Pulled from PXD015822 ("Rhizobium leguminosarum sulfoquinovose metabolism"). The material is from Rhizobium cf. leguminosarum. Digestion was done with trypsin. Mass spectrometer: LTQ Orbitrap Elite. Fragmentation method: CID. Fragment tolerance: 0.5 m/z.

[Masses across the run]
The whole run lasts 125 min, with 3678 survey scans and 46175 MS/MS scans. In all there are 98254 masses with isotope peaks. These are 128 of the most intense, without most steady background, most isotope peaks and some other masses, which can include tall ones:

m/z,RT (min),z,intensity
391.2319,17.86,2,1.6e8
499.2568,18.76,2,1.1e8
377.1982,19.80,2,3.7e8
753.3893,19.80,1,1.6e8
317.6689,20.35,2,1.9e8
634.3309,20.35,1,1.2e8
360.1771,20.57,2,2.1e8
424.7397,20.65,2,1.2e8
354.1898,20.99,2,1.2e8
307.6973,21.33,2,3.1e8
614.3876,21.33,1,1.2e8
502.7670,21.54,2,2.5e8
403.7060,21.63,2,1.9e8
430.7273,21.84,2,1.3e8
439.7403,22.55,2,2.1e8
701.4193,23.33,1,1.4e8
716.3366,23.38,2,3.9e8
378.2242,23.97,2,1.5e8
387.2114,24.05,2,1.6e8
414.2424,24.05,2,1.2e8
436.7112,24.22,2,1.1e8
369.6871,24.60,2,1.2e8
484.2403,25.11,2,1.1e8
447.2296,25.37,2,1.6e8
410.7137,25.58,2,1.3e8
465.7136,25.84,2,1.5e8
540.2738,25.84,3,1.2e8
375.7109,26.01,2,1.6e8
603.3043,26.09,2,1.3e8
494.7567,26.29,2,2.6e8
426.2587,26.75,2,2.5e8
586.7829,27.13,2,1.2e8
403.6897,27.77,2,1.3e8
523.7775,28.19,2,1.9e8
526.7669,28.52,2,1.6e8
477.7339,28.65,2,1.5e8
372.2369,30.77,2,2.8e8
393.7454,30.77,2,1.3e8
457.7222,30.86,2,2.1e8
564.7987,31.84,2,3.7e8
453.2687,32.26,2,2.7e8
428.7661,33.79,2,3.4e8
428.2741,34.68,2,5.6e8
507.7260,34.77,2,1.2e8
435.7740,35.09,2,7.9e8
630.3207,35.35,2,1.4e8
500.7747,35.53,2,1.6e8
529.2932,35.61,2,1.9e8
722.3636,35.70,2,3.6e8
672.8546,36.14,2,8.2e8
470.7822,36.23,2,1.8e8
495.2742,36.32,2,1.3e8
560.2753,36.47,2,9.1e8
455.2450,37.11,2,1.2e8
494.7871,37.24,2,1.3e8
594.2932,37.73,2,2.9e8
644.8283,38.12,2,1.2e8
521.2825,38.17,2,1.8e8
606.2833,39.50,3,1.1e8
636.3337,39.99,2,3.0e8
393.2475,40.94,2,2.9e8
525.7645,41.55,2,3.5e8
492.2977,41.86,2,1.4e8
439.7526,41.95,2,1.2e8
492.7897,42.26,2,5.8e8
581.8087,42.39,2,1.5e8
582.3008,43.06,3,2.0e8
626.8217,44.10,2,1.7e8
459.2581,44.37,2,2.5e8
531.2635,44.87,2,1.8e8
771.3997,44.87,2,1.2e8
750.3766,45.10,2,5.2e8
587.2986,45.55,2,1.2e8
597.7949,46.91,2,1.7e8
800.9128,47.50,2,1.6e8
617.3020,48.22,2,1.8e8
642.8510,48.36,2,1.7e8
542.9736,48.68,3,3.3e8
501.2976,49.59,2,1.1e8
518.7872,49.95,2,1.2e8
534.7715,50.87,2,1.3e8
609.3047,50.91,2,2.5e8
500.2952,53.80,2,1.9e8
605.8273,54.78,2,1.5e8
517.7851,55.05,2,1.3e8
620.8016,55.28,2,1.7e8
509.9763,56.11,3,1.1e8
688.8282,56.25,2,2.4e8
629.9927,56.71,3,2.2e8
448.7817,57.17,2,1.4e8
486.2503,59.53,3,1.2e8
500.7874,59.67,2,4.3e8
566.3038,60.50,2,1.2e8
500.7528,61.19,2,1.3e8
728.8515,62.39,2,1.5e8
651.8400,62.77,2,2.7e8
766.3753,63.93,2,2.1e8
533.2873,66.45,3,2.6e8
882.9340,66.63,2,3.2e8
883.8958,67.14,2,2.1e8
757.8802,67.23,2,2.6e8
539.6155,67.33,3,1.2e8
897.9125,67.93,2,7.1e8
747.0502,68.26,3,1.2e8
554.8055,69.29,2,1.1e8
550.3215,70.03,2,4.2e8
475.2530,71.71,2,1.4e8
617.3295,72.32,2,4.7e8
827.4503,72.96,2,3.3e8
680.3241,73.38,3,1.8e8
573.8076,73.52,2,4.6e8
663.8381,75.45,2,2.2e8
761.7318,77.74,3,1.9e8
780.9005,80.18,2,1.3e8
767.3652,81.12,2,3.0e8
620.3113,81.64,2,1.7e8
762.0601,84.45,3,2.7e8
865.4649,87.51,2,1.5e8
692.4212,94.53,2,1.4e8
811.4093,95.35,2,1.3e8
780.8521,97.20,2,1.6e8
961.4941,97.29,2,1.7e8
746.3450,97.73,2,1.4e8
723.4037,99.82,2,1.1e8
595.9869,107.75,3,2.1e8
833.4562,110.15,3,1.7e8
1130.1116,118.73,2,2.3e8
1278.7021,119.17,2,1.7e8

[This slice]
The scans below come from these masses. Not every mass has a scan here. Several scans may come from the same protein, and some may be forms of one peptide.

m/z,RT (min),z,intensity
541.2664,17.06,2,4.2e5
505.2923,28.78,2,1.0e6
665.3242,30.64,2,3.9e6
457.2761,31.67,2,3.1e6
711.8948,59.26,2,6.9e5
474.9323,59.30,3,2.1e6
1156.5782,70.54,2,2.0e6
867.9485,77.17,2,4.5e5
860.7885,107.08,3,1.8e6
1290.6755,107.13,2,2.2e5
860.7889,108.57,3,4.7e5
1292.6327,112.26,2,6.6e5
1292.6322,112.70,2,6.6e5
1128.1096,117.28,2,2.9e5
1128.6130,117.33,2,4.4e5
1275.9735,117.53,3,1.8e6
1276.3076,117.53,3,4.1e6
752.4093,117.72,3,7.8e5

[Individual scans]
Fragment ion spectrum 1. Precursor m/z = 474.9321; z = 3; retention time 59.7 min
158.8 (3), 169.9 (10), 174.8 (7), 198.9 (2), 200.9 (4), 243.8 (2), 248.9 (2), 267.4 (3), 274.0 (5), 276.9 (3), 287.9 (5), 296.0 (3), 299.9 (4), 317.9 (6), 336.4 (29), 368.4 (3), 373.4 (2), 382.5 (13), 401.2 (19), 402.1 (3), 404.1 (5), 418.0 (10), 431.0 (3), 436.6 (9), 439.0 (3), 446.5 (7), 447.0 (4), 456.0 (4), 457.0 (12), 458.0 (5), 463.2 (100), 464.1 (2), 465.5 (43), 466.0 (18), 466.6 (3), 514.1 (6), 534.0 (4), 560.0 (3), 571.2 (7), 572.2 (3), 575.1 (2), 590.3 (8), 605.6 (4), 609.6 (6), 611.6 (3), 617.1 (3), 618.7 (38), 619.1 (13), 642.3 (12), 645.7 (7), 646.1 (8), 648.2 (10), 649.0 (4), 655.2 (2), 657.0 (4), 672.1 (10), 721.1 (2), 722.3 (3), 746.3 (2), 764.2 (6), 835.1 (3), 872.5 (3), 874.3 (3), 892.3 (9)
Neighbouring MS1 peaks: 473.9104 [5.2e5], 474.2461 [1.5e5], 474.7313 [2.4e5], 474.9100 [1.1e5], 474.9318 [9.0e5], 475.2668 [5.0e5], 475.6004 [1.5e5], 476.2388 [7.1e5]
ID: WGGLHTEAGLIIR
Chance of being right: 0.99
Also possible: none found
Source protein: ABC transporter substrate-binding protein (A4U53_19940, A0A179BUD8, Rhizobium leguminosarum)
Annotation: {"401.2": "y3+ +IIR", "514.1": "y4+ +L", "571.2": "y5+ +G", "642.3": "y6+ +A", "872.5": "y8+ +TE", "436.6": "y8++", "590.3": "y11++ +GLH", "618.7": "y12++ +G", "382.5": "b7-H2O++ or b7-NH3++", "402.1": "y3+ M+1", "572.2": "y5+ M+1"}

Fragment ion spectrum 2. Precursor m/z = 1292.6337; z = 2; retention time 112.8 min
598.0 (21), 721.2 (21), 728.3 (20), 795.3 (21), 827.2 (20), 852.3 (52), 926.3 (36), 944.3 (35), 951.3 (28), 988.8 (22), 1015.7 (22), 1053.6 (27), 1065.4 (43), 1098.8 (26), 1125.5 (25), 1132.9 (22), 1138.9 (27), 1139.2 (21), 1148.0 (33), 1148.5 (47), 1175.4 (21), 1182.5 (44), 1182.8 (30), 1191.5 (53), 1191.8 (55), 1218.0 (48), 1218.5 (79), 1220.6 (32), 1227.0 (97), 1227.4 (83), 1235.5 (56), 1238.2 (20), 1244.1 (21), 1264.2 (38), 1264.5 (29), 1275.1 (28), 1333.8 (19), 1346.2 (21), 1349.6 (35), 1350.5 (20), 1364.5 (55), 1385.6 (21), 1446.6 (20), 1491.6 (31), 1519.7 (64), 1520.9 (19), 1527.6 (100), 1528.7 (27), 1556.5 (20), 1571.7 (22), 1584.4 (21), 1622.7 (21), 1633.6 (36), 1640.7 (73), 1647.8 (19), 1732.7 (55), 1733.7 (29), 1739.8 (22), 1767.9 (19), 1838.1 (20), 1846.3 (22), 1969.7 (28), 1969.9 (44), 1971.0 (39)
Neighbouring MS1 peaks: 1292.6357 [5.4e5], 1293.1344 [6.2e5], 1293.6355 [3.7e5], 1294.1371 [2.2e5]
ID: AMNAAGVTEVIYEGINVGDKDFSAL
Chance of being right: 0.99
Also possible: none found
Source protein: ABC transporter substrate-binding protein (A4U53_19940, A0A179BUD8, Rhizobium leguminosarum)
Annotation: {"795.3": "y7+", "852.3": "y8+ +G", "951.3": "y9+ +V", "1065.4": "y10+ +N", "1235.5": "y12+ +GI", "1364.5": "y13+ +E", "1527.6": "y14+ +Y", "1640.7": "y15+ +I", "1739.8": "y16+ +V", "1969.9": "y18+ +TE", "944.3": "b10+", "1220.6": "b12+ +IY", "1349.6": "b13+ +E", "1519.7": "b15+ +GI", "1633.6": "b16+ +N", "1732.7": "b17+ +V", "1148.0": "b22++", "1227.0": "b24++ +SA", "1622.7": "y15-H2O+", "1125.5": "y22-H2O++", "827.2": "b9-H2O+", "926.3": "b10-H2O+", "1191.5": "y23++ or b23++", "1350.5": "b13+ M+1", "1528.7": "y14+ M+1", "1733.7": "b17+ M+1", "1971.0": "y18+ M+1"}

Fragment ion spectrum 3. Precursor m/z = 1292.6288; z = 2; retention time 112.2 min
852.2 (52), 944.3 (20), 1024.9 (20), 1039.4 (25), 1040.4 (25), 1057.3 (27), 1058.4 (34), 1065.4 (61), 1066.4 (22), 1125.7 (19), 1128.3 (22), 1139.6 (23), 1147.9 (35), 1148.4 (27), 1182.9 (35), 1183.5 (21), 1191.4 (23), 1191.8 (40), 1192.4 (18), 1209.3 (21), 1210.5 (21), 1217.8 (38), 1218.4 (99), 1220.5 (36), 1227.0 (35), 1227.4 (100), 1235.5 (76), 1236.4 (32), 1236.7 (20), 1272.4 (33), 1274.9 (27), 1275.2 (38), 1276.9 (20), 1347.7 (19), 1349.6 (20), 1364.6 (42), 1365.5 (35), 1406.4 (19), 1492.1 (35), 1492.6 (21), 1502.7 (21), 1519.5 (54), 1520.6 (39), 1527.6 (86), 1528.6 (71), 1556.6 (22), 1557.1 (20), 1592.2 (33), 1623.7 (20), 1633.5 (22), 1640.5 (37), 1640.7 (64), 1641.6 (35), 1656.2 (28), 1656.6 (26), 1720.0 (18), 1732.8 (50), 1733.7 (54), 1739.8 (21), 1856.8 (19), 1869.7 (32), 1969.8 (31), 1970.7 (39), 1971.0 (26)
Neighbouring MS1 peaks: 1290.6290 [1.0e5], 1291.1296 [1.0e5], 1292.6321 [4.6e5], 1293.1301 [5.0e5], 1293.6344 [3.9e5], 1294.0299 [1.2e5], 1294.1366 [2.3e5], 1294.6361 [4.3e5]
The same precursor as scan 2. Shared peaks include scan 2's y8+, y10+, y12+, y13+, y14+, y15+, y16+ and y18+.
ID: AMNAAGVTEVIYEGINVGDKDFSAL
Chance of being right: 0.99
Also possible: none found
Source protein: ABC transporter substrate-binding protein (A4U53_19940, A0A179BUD8, Rhizobium leguminosarum)
Annotation: {"852.2": "y8+", "1065.4": "y10+ +NV", "1235.5": "y12+ +GI", "1364.6": "y13+ +E", "1527.6": "y14+ +Y", "1640.7": "y15+ +I", "1739.8": "y16+ +V", "1969.8": "y18+ +TE", "944.3": "b10+", "1057.3": "b11+ +I", "1220.5": "b12+ +Y", "1349.6": "b13+ +E", "1406.4": "b14+ +G", "1519.5": "b15+ +I", "1732.8": "b17+ +NV", "1147.9": "b22++", "1227.0": "b24++ +SA", "1623.7": "y15-NH3+", "1039.4": "b11-H2O+", "1040.4": "b11-NH3+", "1191.4": "y23++ or b23++", "1066.4": "y10+ M+1", "1236.4": "y12+ M+1", "1365.5": "y13+ M+1", "1520.6": "b15+ M+1", "1528.6": "y14+ M+1", "1641.6": "y15+ M+1", "1733.7": "b17+ M+1", "1970.7": "y18+ M+1"}

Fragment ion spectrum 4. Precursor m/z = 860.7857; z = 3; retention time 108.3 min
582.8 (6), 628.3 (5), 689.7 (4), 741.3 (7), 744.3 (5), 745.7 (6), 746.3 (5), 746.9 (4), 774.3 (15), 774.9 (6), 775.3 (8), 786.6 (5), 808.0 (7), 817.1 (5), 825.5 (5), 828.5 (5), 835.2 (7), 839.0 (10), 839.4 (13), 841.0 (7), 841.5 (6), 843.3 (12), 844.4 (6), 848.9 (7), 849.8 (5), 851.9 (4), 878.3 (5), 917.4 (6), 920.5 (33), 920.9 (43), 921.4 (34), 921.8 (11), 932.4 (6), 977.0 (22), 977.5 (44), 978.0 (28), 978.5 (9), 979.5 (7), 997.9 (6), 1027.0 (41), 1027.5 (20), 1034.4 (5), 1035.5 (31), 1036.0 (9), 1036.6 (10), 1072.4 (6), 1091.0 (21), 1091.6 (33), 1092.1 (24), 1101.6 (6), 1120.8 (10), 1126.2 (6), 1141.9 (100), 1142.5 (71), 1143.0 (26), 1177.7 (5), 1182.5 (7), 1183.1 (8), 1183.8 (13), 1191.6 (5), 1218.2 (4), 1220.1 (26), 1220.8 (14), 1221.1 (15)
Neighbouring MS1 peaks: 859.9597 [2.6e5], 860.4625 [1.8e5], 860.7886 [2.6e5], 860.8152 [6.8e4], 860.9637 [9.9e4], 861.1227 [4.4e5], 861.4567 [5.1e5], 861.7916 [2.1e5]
ID: AAGVTEVIYEGINVGDKDFSALIAK
Chance of being right: 0.99
Also possible: none found
Source protein: ABC transporter substrate-binding protein (A4U53_19940, A0A179BUD8, Rhizobium leguminosarum)
Annotation: {"774.3": "y15++", "839.4": "y16++ +E", "920.9": "y17++ +Y", "977.0": "y18++ +I", "1027.0": "y19++ +V", "1091.6": "y20++ +E", "1141.9": "y21++ +T", "1220.1": "y23++ +GV", "628.3": "b7+", "741.3": "b8+ +I"}

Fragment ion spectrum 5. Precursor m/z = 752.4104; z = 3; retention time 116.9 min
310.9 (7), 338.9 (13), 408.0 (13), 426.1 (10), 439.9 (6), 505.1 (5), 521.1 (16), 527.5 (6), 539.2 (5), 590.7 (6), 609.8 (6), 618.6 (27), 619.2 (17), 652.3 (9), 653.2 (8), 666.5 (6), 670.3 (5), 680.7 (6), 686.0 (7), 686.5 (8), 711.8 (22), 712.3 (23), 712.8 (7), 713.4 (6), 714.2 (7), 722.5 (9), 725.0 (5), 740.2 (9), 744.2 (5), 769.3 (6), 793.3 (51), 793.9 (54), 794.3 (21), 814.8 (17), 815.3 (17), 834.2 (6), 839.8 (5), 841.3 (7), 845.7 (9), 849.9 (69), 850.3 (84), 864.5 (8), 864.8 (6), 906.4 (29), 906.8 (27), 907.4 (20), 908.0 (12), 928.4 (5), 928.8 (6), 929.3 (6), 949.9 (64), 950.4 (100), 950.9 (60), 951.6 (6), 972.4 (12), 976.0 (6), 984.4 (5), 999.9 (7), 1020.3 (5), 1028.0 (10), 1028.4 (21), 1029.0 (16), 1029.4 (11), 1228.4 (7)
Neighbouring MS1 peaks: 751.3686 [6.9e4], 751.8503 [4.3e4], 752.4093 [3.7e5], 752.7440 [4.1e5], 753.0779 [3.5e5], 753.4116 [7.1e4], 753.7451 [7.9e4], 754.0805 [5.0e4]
ID: EAGVSIIYWGGLHTEAGLIIR
Chance of being right: 0.99
Also possible: none found
Source protein: ABC transporter substrate-binding protein (A4U53_19940, A0A179BUD8, Rhizobium leguminosarum)
Annotation: {"590.7": "y11++", "619.2": "y12++ +G", "712.3": "y13++ +W", "793.9": "y14++ +Y", "850.3": "y15++ +I", "906.4": "y16++ +I", "950.4": "y17++ +S", "1028.4": "y19++ +GV", "670.3": "b7+", "984.4": "b19++", "426.1": "b5-H2O+", "652.3": "b7-H2O+", "815.3": "b8-H2O+"}

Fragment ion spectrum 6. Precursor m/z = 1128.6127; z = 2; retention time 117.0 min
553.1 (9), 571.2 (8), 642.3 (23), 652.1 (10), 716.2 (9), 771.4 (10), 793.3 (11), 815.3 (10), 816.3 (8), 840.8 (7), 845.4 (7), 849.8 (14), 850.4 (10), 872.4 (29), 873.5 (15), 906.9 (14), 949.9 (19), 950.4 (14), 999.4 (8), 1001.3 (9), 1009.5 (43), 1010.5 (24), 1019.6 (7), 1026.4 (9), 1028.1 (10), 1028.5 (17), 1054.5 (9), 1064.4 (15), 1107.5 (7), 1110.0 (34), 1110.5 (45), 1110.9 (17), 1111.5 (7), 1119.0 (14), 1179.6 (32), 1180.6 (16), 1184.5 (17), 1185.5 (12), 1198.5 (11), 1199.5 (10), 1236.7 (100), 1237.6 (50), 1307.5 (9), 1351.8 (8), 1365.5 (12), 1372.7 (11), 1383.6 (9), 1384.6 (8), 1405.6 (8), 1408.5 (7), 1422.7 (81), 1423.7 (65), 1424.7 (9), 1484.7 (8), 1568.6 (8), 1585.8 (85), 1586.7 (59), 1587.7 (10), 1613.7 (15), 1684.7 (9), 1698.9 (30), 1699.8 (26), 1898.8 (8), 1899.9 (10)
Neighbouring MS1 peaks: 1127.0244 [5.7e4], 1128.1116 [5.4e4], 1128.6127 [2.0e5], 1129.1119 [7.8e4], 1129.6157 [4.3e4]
ID: EAGVSIIYWGGLHTEAGLIIR isolated at M+1
Chance of being right: 0.99
Also possible: none found
Source protein: ABC transporter substrate-binding protein (A4U53_19940, A0A179BUD8, Rhizobium leguminosarum)
Annotation: {"771.4": "y7+", "872.4": "y8+ +T", "1009.5": "y9+ +H", "1179.6": "y11+ +GL", "1236.7": "y12+ +G", "1422.7": "y13+ +W", "1585.8": "y14+ +Y", "793.3": "y14++", "1698.9": "y15+ +I", "849.8": "y15++", "906.9": "y16++ +I", "949.9": "y17++ +S", "999.4": "y18++ +V", "1028.5": "y19++ +G", "1019.6": "b9+", "1383.6": "b13+", "1484.7": "b14+ +T", "1613.7": "b15+ +E", "1684.7": "b16+ +A", "1405.6": "y13-NH3+", "1568.6": "y14-NH3+", "840.8": "y15-H2O++", "815.3": "b8-H2O+", "642.3": "y6+ or a7+", "1119.0": "p-H2O++", "873.5": "y8+ M+1", "1010.5": "y9+ M+1", "1180.6": "y11+ M+1", "1237.6": "y12+ M+1", "1384.6": "b13+ M+1", "1423.7": "y13+ M+1", "1586.7": "y14+ M+1", "1699.8": "y15+ M+1"}

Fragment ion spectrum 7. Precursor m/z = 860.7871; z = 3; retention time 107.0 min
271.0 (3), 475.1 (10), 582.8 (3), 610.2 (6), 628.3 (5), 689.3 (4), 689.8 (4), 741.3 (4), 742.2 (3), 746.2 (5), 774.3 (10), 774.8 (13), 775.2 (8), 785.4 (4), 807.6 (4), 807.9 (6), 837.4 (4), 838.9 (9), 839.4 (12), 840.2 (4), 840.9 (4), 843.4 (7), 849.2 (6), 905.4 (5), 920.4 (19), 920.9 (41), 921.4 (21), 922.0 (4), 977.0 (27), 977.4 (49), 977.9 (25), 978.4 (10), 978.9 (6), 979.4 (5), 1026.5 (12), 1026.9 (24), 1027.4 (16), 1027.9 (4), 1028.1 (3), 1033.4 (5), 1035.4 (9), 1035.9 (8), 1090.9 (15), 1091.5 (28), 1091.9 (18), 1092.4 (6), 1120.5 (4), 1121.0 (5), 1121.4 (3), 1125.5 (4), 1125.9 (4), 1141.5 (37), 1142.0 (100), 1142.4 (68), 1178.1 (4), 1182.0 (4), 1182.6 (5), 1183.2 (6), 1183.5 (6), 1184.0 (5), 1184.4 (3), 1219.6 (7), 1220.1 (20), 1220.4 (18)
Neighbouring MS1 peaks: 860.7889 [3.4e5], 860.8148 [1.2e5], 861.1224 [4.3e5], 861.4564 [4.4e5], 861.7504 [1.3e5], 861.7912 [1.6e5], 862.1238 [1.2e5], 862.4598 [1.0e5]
Same precursor as scan 4. Recurring here: that scan's y15++, y16++, y17++, y18++, y19++, y20++, y21++ and y23++.
ID: AAGVTEVIYEGINVGDKDFSALIAK
Chance of being right: 0.99
Also possible: none found
Source protein: ABC transporter substrate-binding protein (A4U53_19940, A0A179BUD8, Rhizobium leguminosarum)
Annotation: {"774.8": "y15++", "839.4": "y16++ +E", "920.9": "y17++ +Y", "977.4": "y18++ +I", "1026.9": "y19++ +V", "1091.5": "y20++ +E", "1142.0": "y21++ +T", "1220.1": "y23++ +GV", "628.3": "b7+", "741.3": "b8+ +I", "610.2": "b7-H2O+"}

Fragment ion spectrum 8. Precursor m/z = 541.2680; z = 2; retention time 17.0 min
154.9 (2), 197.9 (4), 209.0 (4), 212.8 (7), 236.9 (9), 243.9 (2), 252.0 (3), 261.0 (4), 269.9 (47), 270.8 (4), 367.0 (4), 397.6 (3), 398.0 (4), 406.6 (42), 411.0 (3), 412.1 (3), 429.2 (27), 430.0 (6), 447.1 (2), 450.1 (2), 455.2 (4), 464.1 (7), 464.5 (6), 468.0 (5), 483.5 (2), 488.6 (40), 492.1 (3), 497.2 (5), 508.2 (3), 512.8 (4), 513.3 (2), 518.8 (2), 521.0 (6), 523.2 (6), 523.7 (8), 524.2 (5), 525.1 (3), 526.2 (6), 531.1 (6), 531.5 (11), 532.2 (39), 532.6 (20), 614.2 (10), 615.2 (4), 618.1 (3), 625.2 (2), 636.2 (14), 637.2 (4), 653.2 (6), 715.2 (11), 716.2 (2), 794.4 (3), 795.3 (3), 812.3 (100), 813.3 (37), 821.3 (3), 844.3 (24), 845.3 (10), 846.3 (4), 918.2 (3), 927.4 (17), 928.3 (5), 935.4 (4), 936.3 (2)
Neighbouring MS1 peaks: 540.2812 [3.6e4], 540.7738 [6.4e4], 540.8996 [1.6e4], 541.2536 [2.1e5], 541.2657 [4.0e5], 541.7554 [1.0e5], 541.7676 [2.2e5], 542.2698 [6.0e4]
ID: GPDPTANPANK
Chance of being right: 0.99
Also possible: none found
Source protein: ABC transporter substrate-binding protein (A4U53_19940, A0A179BUD8, Rhizobium leguminosarum)
Annotation: {"429.2": "y4+", "614.2": "y6+ +AN", "715.2": "y7+ +T", "812.3": "y8+ +P", "406.6": "y8++", "927.4": "y9+ +D", "464.1": "y9++", "154.9": "b2+ +GP", "269.9": "b3+ +D", "367.0": "b4+ +P", "468.0": "b5+ +T", "653.2": "b7+ +AN", "821.3": "b9+ +PA", "935.4": "b10+ +N", "526.2": "y5-NH3+", "794.4": "y8-H2O+", "252.0": "b3-H2O+", "450.1": "b5-H2O+", "636.2": "b7-NH3+", "918.2": "b10-NH3+", "625.2": "a7+", "532.2": "p-H2O++", "430.0": "y4+ M+1", "615.2": "y6+ M+1", "637.2": "b7-NH3+ M+1", "716.2": "y7+ M+1", "813.3": "y8+ M+1", "928.3": "y9+ M+1", "936.3": "b10+ M+1"}

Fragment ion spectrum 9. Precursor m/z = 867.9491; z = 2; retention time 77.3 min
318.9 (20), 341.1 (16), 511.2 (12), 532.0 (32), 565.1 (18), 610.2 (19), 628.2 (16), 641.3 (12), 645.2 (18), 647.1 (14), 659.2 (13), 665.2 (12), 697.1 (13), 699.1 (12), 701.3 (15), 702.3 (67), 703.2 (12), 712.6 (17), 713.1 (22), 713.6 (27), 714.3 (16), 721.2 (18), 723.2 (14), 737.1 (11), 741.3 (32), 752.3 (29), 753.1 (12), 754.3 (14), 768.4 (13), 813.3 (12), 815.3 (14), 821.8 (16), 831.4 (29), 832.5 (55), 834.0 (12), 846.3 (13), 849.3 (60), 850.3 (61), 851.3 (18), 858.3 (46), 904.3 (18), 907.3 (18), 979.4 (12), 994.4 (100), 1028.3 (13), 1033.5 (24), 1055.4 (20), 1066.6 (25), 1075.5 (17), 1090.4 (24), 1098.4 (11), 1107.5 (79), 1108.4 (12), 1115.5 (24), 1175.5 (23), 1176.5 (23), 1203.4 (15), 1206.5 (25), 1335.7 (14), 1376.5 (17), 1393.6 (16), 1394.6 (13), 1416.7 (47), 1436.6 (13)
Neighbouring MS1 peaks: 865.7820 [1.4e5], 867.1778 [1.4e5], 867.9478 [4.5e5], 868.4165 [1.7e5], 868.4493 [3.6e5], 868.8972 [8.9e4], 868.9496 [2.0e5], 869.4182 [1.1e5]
ID: AAGVTEVIYEGINVGDK
Chance of being right: 0.99
Also possible: none found
Source protein: ABC transporter substrate-binding protein (A4U53_19940, A0A179BUD8, Rhizobium leguminosarum)
Annotation: {"318.9": "y3+ +GDK", "532.0": "y5+ +NV", "645.2": "y6+ +I", "702.3": "y7+ +G", "831.4": "y8+ +E", "994.4": "y9+ +Y", "1107.5": "y10+ +I", "1206.5": "y11+ +V", "1335.7": "y12+ +E", "1436.6": "y13+ +T", "768.4": "y14++ +V", "832.5": "y16++ +AG", "628.2": "b7+", "741.3": "b8+ +I", "904.3": "b9+ +Y", "1033.5": "b10+ +E", "1090.4": "b11+ +G", "1203.4": "b12+ +I", "1416.7": "b14+ +NV", "813.3": "y8-H2O+", "511.2": "b6-H2O+", "610.2": "b7-H2O+", "723.2": "b8-H2O+", "703.2": "y7+ M+1", "1108.4": "y10+ M+1"}

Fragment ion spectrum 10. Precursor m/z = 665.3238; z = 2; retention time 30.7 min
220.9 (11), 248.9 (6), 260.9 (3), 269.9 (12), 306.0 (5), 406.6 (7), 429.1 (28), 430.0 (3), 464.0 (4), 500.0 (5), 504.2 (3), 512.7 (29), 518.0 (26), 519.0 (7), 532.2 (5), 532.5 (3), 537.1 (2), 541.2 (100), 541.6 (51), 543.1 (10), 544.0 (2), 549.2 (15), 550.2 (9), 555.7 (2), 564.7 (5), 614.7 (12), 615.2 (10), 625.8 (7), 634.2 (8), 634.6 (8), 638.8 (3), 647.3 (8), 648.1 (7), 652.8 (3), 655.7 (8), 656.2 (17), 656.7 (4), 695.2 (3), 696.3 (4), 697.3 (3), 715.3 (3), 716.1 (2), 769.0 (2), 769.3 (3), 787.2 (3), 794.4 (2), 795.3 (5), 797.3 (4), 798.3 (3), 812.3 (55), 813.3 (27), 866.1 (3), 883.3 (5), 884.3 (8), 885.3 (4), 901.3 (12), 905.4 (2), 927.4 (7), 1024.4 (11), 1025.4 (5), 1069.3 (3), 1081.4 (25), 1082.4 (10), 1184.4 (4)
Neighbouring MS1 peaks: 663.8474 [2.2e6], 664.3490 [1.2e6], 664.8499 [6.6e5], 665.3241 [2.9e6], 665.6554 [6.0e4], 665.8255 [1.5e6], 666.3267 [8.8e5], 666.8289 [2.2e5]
Relative to scan 8, this peptide measures about 248.11 Da heavier. The peaks in common include that scan's y4+, y7+, y8+, y8++ and y9+. Shifted by that mass: that scan's b3+ to 518.0 (b5+ here), b4+ to 615.2 (b6+ here), b7+ to 901.3 (b9+ here), b9+ to 1069.3 (b11+ here).
ID: TFGPDPTANPANK
Chance of being right: 0.99
Also possible: none found
Source protein: ABC transporter substrate-binding protein (A4U53_19940, A0A179BUD8, Rhizobium leguminosarum)
Annotation: {"260.9": "y2+ +NK", "429.1": "y4+ +PA", "543.1": "y5+ +N", "715.3": "y7+ +TA", "812.3": "y8+ +P", "406.6": "y8++", "927.4": "y9+ +D", "1024.4": "y10+ +P", "512.7": "y10++", "1081.4": "y11+ +G", "541.2": "y11++", "614.7": "y12++ +F", "248.9": "b2+ +TF", "306.0": "b3+ +G", "518.0": "b5+ +PD", "615.2": "b6+ +P", "787.2": "b8+ +TA", "901.3": "b9+ +N", "1069.3": "b11+ +PA", "794.4": "y8-H2O+", "795.3": "y8-NH3+", "500.0": "b5-H2O+", "769.3": "b8-H2O+", "883.3": "b9-H2O+", "884.3": "b9-NH3+", "220.9": "a2+", "656.2": "p-H2O++", "430.0": "y4+ M+1", "519.0": "b5+ M+1", "544.0": "y5+ M+1", "813.3": "y8+ M+1", "885.3": "b9-NH3+ M+1", "1025.4": "y10+ M+1", "1082.4": "y11+ M+1"}

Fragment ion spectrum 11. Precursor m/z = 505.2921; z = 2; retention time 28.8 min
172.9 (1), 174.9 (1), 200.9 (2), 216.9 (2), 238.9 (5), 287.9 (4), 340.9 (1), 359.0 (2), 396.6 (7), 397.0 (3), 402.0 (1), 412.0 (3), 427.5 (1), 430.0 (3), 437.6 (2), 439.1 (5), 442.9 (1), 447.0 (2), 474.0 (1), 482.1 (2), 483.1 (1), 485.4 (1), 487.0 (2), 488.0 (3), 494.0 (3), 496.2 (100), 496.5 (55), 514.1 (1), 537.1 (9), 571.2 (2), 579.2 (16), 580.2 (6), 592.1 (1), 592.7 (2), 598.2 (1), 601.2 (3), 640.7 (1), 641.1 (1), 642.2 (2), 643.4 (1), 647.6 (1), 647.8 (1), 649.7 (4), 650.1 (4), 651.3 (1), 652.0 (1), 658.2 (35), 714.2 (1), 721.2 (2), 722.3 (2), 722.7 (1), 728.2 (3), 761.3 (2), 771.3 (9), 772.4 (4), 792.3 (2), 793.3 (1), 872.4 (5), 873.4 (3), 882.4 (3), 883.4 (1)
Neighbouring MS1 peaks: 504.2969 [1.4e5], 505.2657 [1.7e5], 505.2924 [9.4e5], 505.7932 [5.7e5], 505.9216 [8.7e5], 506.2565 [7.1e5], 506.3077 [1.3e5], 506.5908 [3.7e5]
ID: HTEAGLIIR
Chance of being right: 0.98
Also possible: none found
Source protein: ABC transporter substrate-binding protein (A4U53_19940, A0A179BUD8, Rhizobium leguminosarum)
Annotation: {"287.9": "y2+ +IR", "642.2": "y6+", "771.3": "y7+ +E", "872.4": "y8+ +T", "238.9": "b2+ +HT", "439.1": "b4+ +EA", "496.5": "p-H2O++", "643.4": "y6+ M+1", "772.4": "y7+ M+1", "873.4": "y8+ M+1"}

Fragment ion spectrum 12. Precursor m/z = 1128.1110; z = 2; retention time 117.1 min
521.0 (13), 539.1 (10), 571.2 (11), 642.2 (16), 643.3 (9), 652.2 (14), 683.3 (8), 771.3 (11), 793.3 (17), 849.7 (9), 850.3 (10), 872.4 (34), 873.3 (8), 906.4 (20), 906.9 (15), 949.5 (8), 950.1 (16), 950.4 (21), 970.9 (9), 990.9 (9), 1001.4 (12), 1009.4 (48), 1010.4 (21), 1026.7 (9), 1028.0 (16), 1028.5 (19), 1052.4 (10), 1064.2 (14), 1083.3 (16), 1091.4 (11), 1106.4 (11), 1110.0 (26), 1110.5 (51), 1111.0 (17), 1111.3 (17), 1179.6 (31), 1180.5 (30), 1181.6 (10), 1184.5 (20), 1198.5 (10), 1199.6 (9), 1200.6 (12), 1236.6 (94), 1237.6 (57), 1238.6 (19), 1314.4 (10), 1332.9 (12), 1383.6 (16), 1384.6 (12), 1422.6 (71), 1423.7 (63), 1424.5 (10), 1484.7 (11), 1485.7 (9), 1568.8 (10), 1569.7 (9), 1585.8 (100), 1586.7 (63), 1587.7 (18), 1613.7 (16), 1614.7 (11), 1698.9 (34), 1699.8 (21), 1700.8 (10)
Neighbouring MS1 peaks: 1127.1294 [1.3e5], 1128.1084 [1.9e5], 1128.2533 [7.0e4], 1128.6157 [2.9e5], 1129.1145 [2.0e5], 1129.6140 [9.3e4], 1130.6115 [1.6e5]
Same neutral mass as scan 5, at another charge and at about the same time. The peaks in common include scan 5's y16++, y17++ and y19++.
ID: EAGVSIIYWGGLHTEAGLIIR
Chance of being right: 0.99
Also possible: none found
Source protein: ABC transporter substrate-binding protein (A4U53_19940, A0A179BUD8, Rhizobium leguminosarum)
Annotation: {"571.2": "y5+", "771.3": "y7+ +EA", "872.4": "y8+ +T", "1009.4": "y9+ +H", "1179.6": "y11+ +GL", "1236.6": "y12+ +G", "1422.6": "y13+ +W", "1585.8": "y14+ +Y", "793.3": "y14++", "1698.9": "y15+ +I", "906.4": "y16++ +I", "950.1": "y17++ +S", "1028.0": "y19++ +GV", "1383.6": "b13+", "1484.7": "b14+ +T", "1613.7": "b15+ +E", "539.1": "b6-H2O+", "652.2": "b7-H2O+", "1001.4": "b9-H2O+", "642.2": "y6+ or a7+", "873.3": "y8+ M+1", "1010.4": "y9+ M+1", "1237.6": "y12+ M+1", "1384.6": "b13+ M+1", "1423.7": "y13+ M+1", "1485.7": "b14+ M+1", "1586.7": "y14+ M+1", "1614.7": "b15+ M+1", "1699.8": "y15+ M+1"}

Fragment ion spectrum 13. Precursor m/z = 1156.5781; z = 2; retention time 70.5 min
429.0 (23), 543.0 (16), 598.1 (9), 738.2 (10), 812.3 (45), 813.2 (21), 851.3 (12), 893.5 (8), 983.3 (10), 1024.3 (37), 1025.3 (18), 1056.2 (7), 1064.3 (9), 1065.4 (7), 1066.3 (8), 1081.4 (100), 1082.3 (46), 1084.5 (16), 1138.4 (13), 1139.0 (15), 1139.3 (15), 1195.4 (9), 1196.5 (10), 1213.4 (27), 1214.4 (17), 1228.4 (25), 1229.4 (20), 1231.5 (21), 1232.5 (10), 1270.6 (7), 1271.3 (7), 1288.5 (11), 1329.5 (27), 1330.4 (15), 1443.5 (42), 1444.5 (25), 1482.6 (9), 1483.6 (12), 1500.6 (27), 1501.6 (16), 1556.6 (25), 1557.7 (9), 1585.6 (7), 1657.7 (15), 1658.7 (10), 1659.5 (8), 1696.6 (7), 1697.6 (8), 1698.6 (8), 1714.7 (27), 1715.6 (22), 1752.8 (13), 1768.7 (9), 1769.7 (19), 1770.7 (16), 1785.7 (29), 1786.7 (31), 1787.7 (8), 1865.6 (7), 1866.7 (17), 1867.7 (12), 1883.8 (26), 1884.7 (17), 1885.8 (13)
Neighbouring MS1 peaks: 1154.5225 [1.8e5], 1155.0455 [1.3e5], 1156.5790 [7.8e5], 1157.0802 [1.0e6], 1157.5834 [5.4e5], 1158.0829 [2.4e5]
Compared with scan 10, this peptide measures about 982.51 Da heavier. Recurring here: scan 10's y4+, y5+, y8+, y10+ and y11+. Shifted by that mass: scan 10's b2+ to 1231.5 (b13+ here), b3+ to 1288.5 (b14+ here), b5+ to 1500.6 (b16+ here), b8+ to 1769.7 (b19+ here), b9+ to 1883.8 (b20+ here).
ID: IAGDAVAGTLNTFGPDPTANPANK
Chance of being right: 0.99
Also possible: none found
Source protein: ABC transporter substrate-binding protein (A4U53_19940, A0A179BUD8, Rhizobium leguminosarum)
Annotation: {"429.0": "y4+", "543.0": "y5+ +N", "812.3": "y8+ +PTA", "1024.3": "y10+ +PD", "1081.4": "y11+ +G", "1228.4": "y12+ +F", "1329.5": "y13+ +T", "1443.5": "y14+ +N", "1556.6": "y15+ +L", "1657.7": "y16+ +T", "1714.7": "y17+ +G", "1785.7": "y18+ +A", "893.5": "y18++", "598.1": "b7+", "983.3": "b11+", "1084.5": "b12+ +T", "1231.5": "b13+ +F", "1288.5": "b14+ +G", "1500.6": "b16+ +PD", "1769.7": "b19+ +PTA", "1883.8": "b20+ +N", "1696.6": "y17-H2O+", "1768.7": "y18-NH3+", "738.2": "b9-H2O+", "851.3": "b10-H2O+", "1066.3": "b12-H2O+", "1213.4": "b13-H2O+", "1270.6": "b14-H2O+", "1482.6": "b16-H2O+", "1483.6": "b16-NH3+", "1752.8": "b19-NH3+", "1865.6": "b20-H2O+", "1064.3": "y11-NH3+ or y22++", "1866.7": "b20-NH3+ or y19-H2O+", "813.2": "y8+ M+1", "1025.3": "y10+ M+1", "1082.3": "y11+ M+1", "1214.4": "b13-H2O+ M+1", "1229.4": "y12+ M+1", "1232.5": "b13+ M+1", "1330.4": "y13+ M+1", "1444.5": "y14+ M+1", "1501.6": "b16+ M+1", "1557.7": "y15+ M+1", "1658.7": "y16+ M+1", "1715.6": "y17+ M+1", "1770.7": "b19+ M+1", "1786.7": "y18+ M+1", "1884.7": "b20+ M+1"}

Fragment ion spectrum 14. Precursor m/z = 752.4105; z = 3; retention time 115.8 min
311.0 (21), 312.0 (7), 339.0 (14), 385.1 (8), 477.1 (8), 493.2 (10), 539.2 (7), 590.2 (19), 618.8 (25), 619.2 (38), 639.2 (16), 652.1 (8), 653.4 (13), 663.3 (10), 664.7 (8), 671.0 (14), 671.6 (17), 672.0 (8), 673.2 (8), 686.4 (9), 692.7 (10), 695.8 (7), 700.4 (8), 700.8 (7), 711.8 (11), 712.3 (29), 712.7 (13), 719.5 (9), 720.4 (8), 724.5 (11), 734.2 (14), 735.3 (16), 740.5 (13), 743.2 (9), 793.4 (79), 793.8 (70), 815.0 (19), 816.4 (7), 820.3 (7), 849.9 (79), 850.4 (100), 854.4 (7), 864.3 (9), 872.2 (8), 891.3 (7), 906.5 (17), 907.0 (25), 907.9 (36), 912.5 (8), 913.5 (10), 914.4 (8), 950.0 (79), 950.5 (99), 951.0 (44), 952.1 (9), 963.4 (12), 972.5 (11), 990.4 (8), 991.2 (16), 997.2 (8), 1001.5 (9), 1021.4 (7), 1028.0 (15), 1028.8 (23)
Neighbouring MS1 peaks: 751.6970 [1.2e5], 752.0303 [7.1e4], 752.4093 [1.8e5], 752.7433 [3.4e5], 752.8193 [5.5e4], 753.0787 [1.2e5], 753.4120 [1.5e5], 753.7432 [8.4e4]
The same precursor as scan 5. Recurring here: that scan's y12++, y13++, y15++, y17++ and y19++.
ID: EAGVSIIYWGGLHTEAGLIIR
Chance of being right: 0.99
Also possible: none found
Source protein: ABC transporter substrate-binding protein (A4U53_19940, A0A179BUD8, Rhizobium leguminosarum)
Annotation: {"619.2": "y12++", "712.3": "y13++ +W", "793.4": "y14++ +Y", "850.4": "y15++ +I", "907.0": "y16++ +I", "950.5": "y17++ +S", "1028.0": "y19++ +GV", "692.7": "b13++", "743.2": "b14++ +T", "854.4": "y8-H2O+", "1001.5": "b9-H2O+"}

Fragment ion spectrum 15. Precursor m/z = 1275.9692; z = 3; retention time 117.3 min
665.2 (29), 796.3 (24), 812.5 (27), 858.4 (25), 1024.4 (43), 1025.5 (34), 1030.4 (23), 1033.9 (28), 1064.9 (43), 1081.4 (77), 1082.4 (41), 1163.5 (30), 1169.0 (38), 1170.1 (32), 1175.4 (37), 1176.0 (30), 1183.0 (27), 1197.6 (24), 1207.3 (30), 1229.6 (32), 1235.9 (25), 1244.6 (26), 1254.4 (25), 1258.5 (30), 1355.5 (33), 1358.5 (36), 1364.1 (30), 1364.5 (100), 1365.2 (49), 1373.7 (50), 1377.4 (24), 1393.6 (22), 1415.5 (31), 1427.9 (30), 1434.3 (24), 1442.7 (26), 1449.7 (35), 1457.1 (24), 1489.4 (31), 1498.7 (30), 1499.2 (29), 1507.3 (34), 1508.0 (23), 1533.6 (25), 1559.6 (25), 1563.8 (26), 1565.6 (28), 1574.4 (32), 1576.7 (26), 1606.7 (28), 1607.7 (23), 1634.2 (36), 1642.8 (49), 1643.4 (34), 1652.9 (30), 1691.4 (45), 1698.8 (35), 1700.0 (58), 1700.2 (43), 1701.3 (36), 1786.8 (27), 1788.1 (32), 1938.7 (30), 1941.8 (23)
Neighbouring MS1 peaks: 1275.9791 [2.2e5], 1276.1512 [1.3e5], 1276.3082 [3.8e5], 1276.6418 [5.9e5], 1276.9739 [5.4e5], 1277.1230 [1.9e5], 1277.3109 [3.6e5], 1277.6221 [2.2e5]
Compared with scan 13, this peptide measures about 1513.74 Da heavier. Shared peaks include that scan's y8+, y10+ and y11+.
ID: ATLVSGDGIVSNELASIAGDAVAGTLNTFGPDPTANPANK
Chance of being right: 0.90
Also possible: none found
Source protein: ABC transporter substrate-binding protein (A4U53_19940, A0A179BUD8, Rhizobium leguminosarum)
Annotation: {"812.5": "y8+", "1024.4": "y10+ +PD", "1081.4": "y11+ +G", "665.2": "y13++ +TF", "1064.9": "y22++", "1235.9": "y26++", "1457.1": "y30++", "1563.8": "y32++ +IV", "1427.9": "b15+", "1698.8": "b18+ +SIA", "1941.8": "b21+ +GDA", "1373.7": "b29++", "1508.0": "b32++ +GPD", "1606.7": "b34++ +PT", "1642.8": "b35++ +A", "796.3": "b9-H2O+", "1183.0": "b26-H2O++", "1364.1": "b29-H2O++", "1498.7": "b32-H2O++", "1025.5": "y10+ M+1", "1082.4": "y11+ M+1"}

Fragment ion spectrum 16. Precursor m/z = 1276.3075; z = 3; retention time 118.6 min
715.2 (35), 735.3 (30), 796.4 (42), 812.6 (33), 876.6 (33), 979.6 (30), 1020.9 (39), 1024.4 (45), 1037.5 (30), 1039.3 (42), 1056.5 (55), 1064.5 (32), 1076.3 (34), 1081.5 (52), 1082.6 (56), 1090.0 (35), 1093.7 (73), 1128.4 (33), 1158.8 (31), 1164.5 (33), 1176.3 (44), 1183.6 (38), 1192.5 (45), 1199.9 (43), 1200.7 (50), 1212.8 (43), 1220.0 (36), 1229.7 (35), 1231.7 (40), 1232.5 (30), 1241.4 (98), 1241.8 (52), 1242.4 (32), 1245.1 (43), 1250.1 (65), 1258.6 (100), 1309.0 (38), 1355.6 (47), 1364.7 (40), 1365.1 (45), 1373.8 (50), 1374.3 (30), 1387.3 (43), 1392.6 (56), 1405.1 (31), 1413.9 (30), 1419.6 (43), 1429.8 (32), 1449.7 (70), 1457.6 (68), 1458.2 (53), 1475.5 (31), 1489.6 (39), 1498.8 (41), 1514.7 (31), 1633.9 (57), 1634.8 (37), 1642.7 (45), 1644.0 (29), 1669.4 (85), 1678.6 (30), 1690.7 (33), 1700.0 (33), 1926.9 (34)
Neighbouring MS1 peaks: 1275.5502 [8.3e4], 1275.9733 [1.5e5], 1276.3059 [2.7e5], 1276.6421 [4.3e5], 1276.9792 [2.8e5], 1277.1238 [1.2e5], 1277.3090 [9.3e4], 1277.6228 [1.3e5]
ID: ATLVSGDGIVSNELASIAGDAVAGTLN[Deamidated]TFGPDPTANPANK
Chance of being right: 0.45
Also possible: none found
Source protein: ABC transporter substrate-binding protein (A4U53_19940, A0A179BUD8, Rhizobium leguminosarum), if the peptide is right
Annotation: {"715.2": "y7+", "812.6": "y8+ +P", "1024.4": "y10+ +PD", "1081.5": "y11+ +G", "1200.7": "y25++", "1457.6": "y30++", "1678.6": "y35++", "1514.7": "b16+", "1020.9": "b22++", "1056.5": "b23++ +A", "1192.5": "b26++ +GTL", "1250.1": "b27++ +N[Deamidated]", "1373.8": "b29++ +TF", "1642.7": "b35++", "1700.0": "b36++ +N"}

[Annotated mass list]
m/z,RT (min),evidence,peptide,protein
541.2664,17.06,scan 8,GPDPTANPANK,ABC transporter substrate-binding protein (A0A179BUD8)
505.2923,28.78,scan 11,HTEAGLIIR,ABC transporter substrate-binding protein (A0A179BUD8)
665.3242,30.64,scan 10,TFGPDPTANPANK,ABC transporter substrate-binding protein (A0A179BUD8)
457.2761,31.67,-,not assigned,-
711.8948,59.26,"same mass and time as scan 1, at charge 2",WGGLHTEAGLIIR,ABC transporter substrate-binding protein (A0A179BUD8)
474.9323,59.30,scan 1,WGGLHTEAGLIIR,ABC transporter substrate-binding protein (A0A179BUD8)
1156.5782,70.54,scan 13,IAGDAVAGTLNTFGPDPTANPANK,ABC transporter substrate-binding protein (A0A179BUD8)
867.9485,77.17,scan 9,AAGVTEVIYEGINVGDK,ABC transporter substrate-binding protein (A0A179BUD8)
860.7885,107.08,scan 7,AAGVTEVIYEGINVGDKDFSALIAK,ABC transporter substrate-binding protein (A0A179BUD8)
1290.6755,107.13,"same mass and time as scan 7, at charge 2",AAGVTEVIYEGINVGDKDFSALIAK,ABC transporter substrate-binding protein (A0A179BUD8)
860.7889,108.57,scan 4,AAGVTEVIYEGINVGDKDFSALIAK,ABC transporter substrate-binding protein (A0A179BUD8)
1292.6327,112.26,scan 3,AMNAAGVTEVIYEGINVGDKDFSAL,ABC transporter substrate-binding protein (A0A179BUD8)
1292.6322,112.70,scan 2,AMNAAGVTEVIYEGINVGDKDFSAL,ABC transporter substrate-binding protein (A0A179BUD8)
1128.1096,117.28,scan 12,EAGVSIIYWGGLHTEAGLIIR,ABC transporter substrate-binding protein (A0A179BUD8)
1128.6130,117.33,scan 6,EAGVSIIYWGGLHTEAGLIIR isolated at M+1,ABC transporter substrate-binding protein (A0A179BUD8)
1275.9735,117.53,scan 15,ATLVSGDGIVSNELASIAGDAVAGTLNTFGPDPTANPANK,ABC transporter substrate-binding protein (A0A179BUD8)
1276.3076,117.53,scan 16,ATLVSGDGIVSNELASIAGDAVAGTLN[Deamidated]TFGPDPTANPANK (only a guess),"ABC transporter substrate-binding protein (A0A179BUD8), if the peptide is right"
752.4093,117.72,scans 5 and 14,EAGVSIIYWGGLHTEAGLIIR,ABC transporter substrate-binding protein (A0A179BUD8)

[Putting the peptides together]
- Scans 1, 2, 3, 4, 5, 6, 7, 8, 9, 10, 11, 12, 13, 14 and 15: 10 peptides of ABC transporter substrate-binding protein (A4U53_19940, A0A179BUD8, Rhizobium leguminosarum). These scans cover residues 183-210, 213-233 and 242-281 of its 373 residues. Scan 16 may belong here too.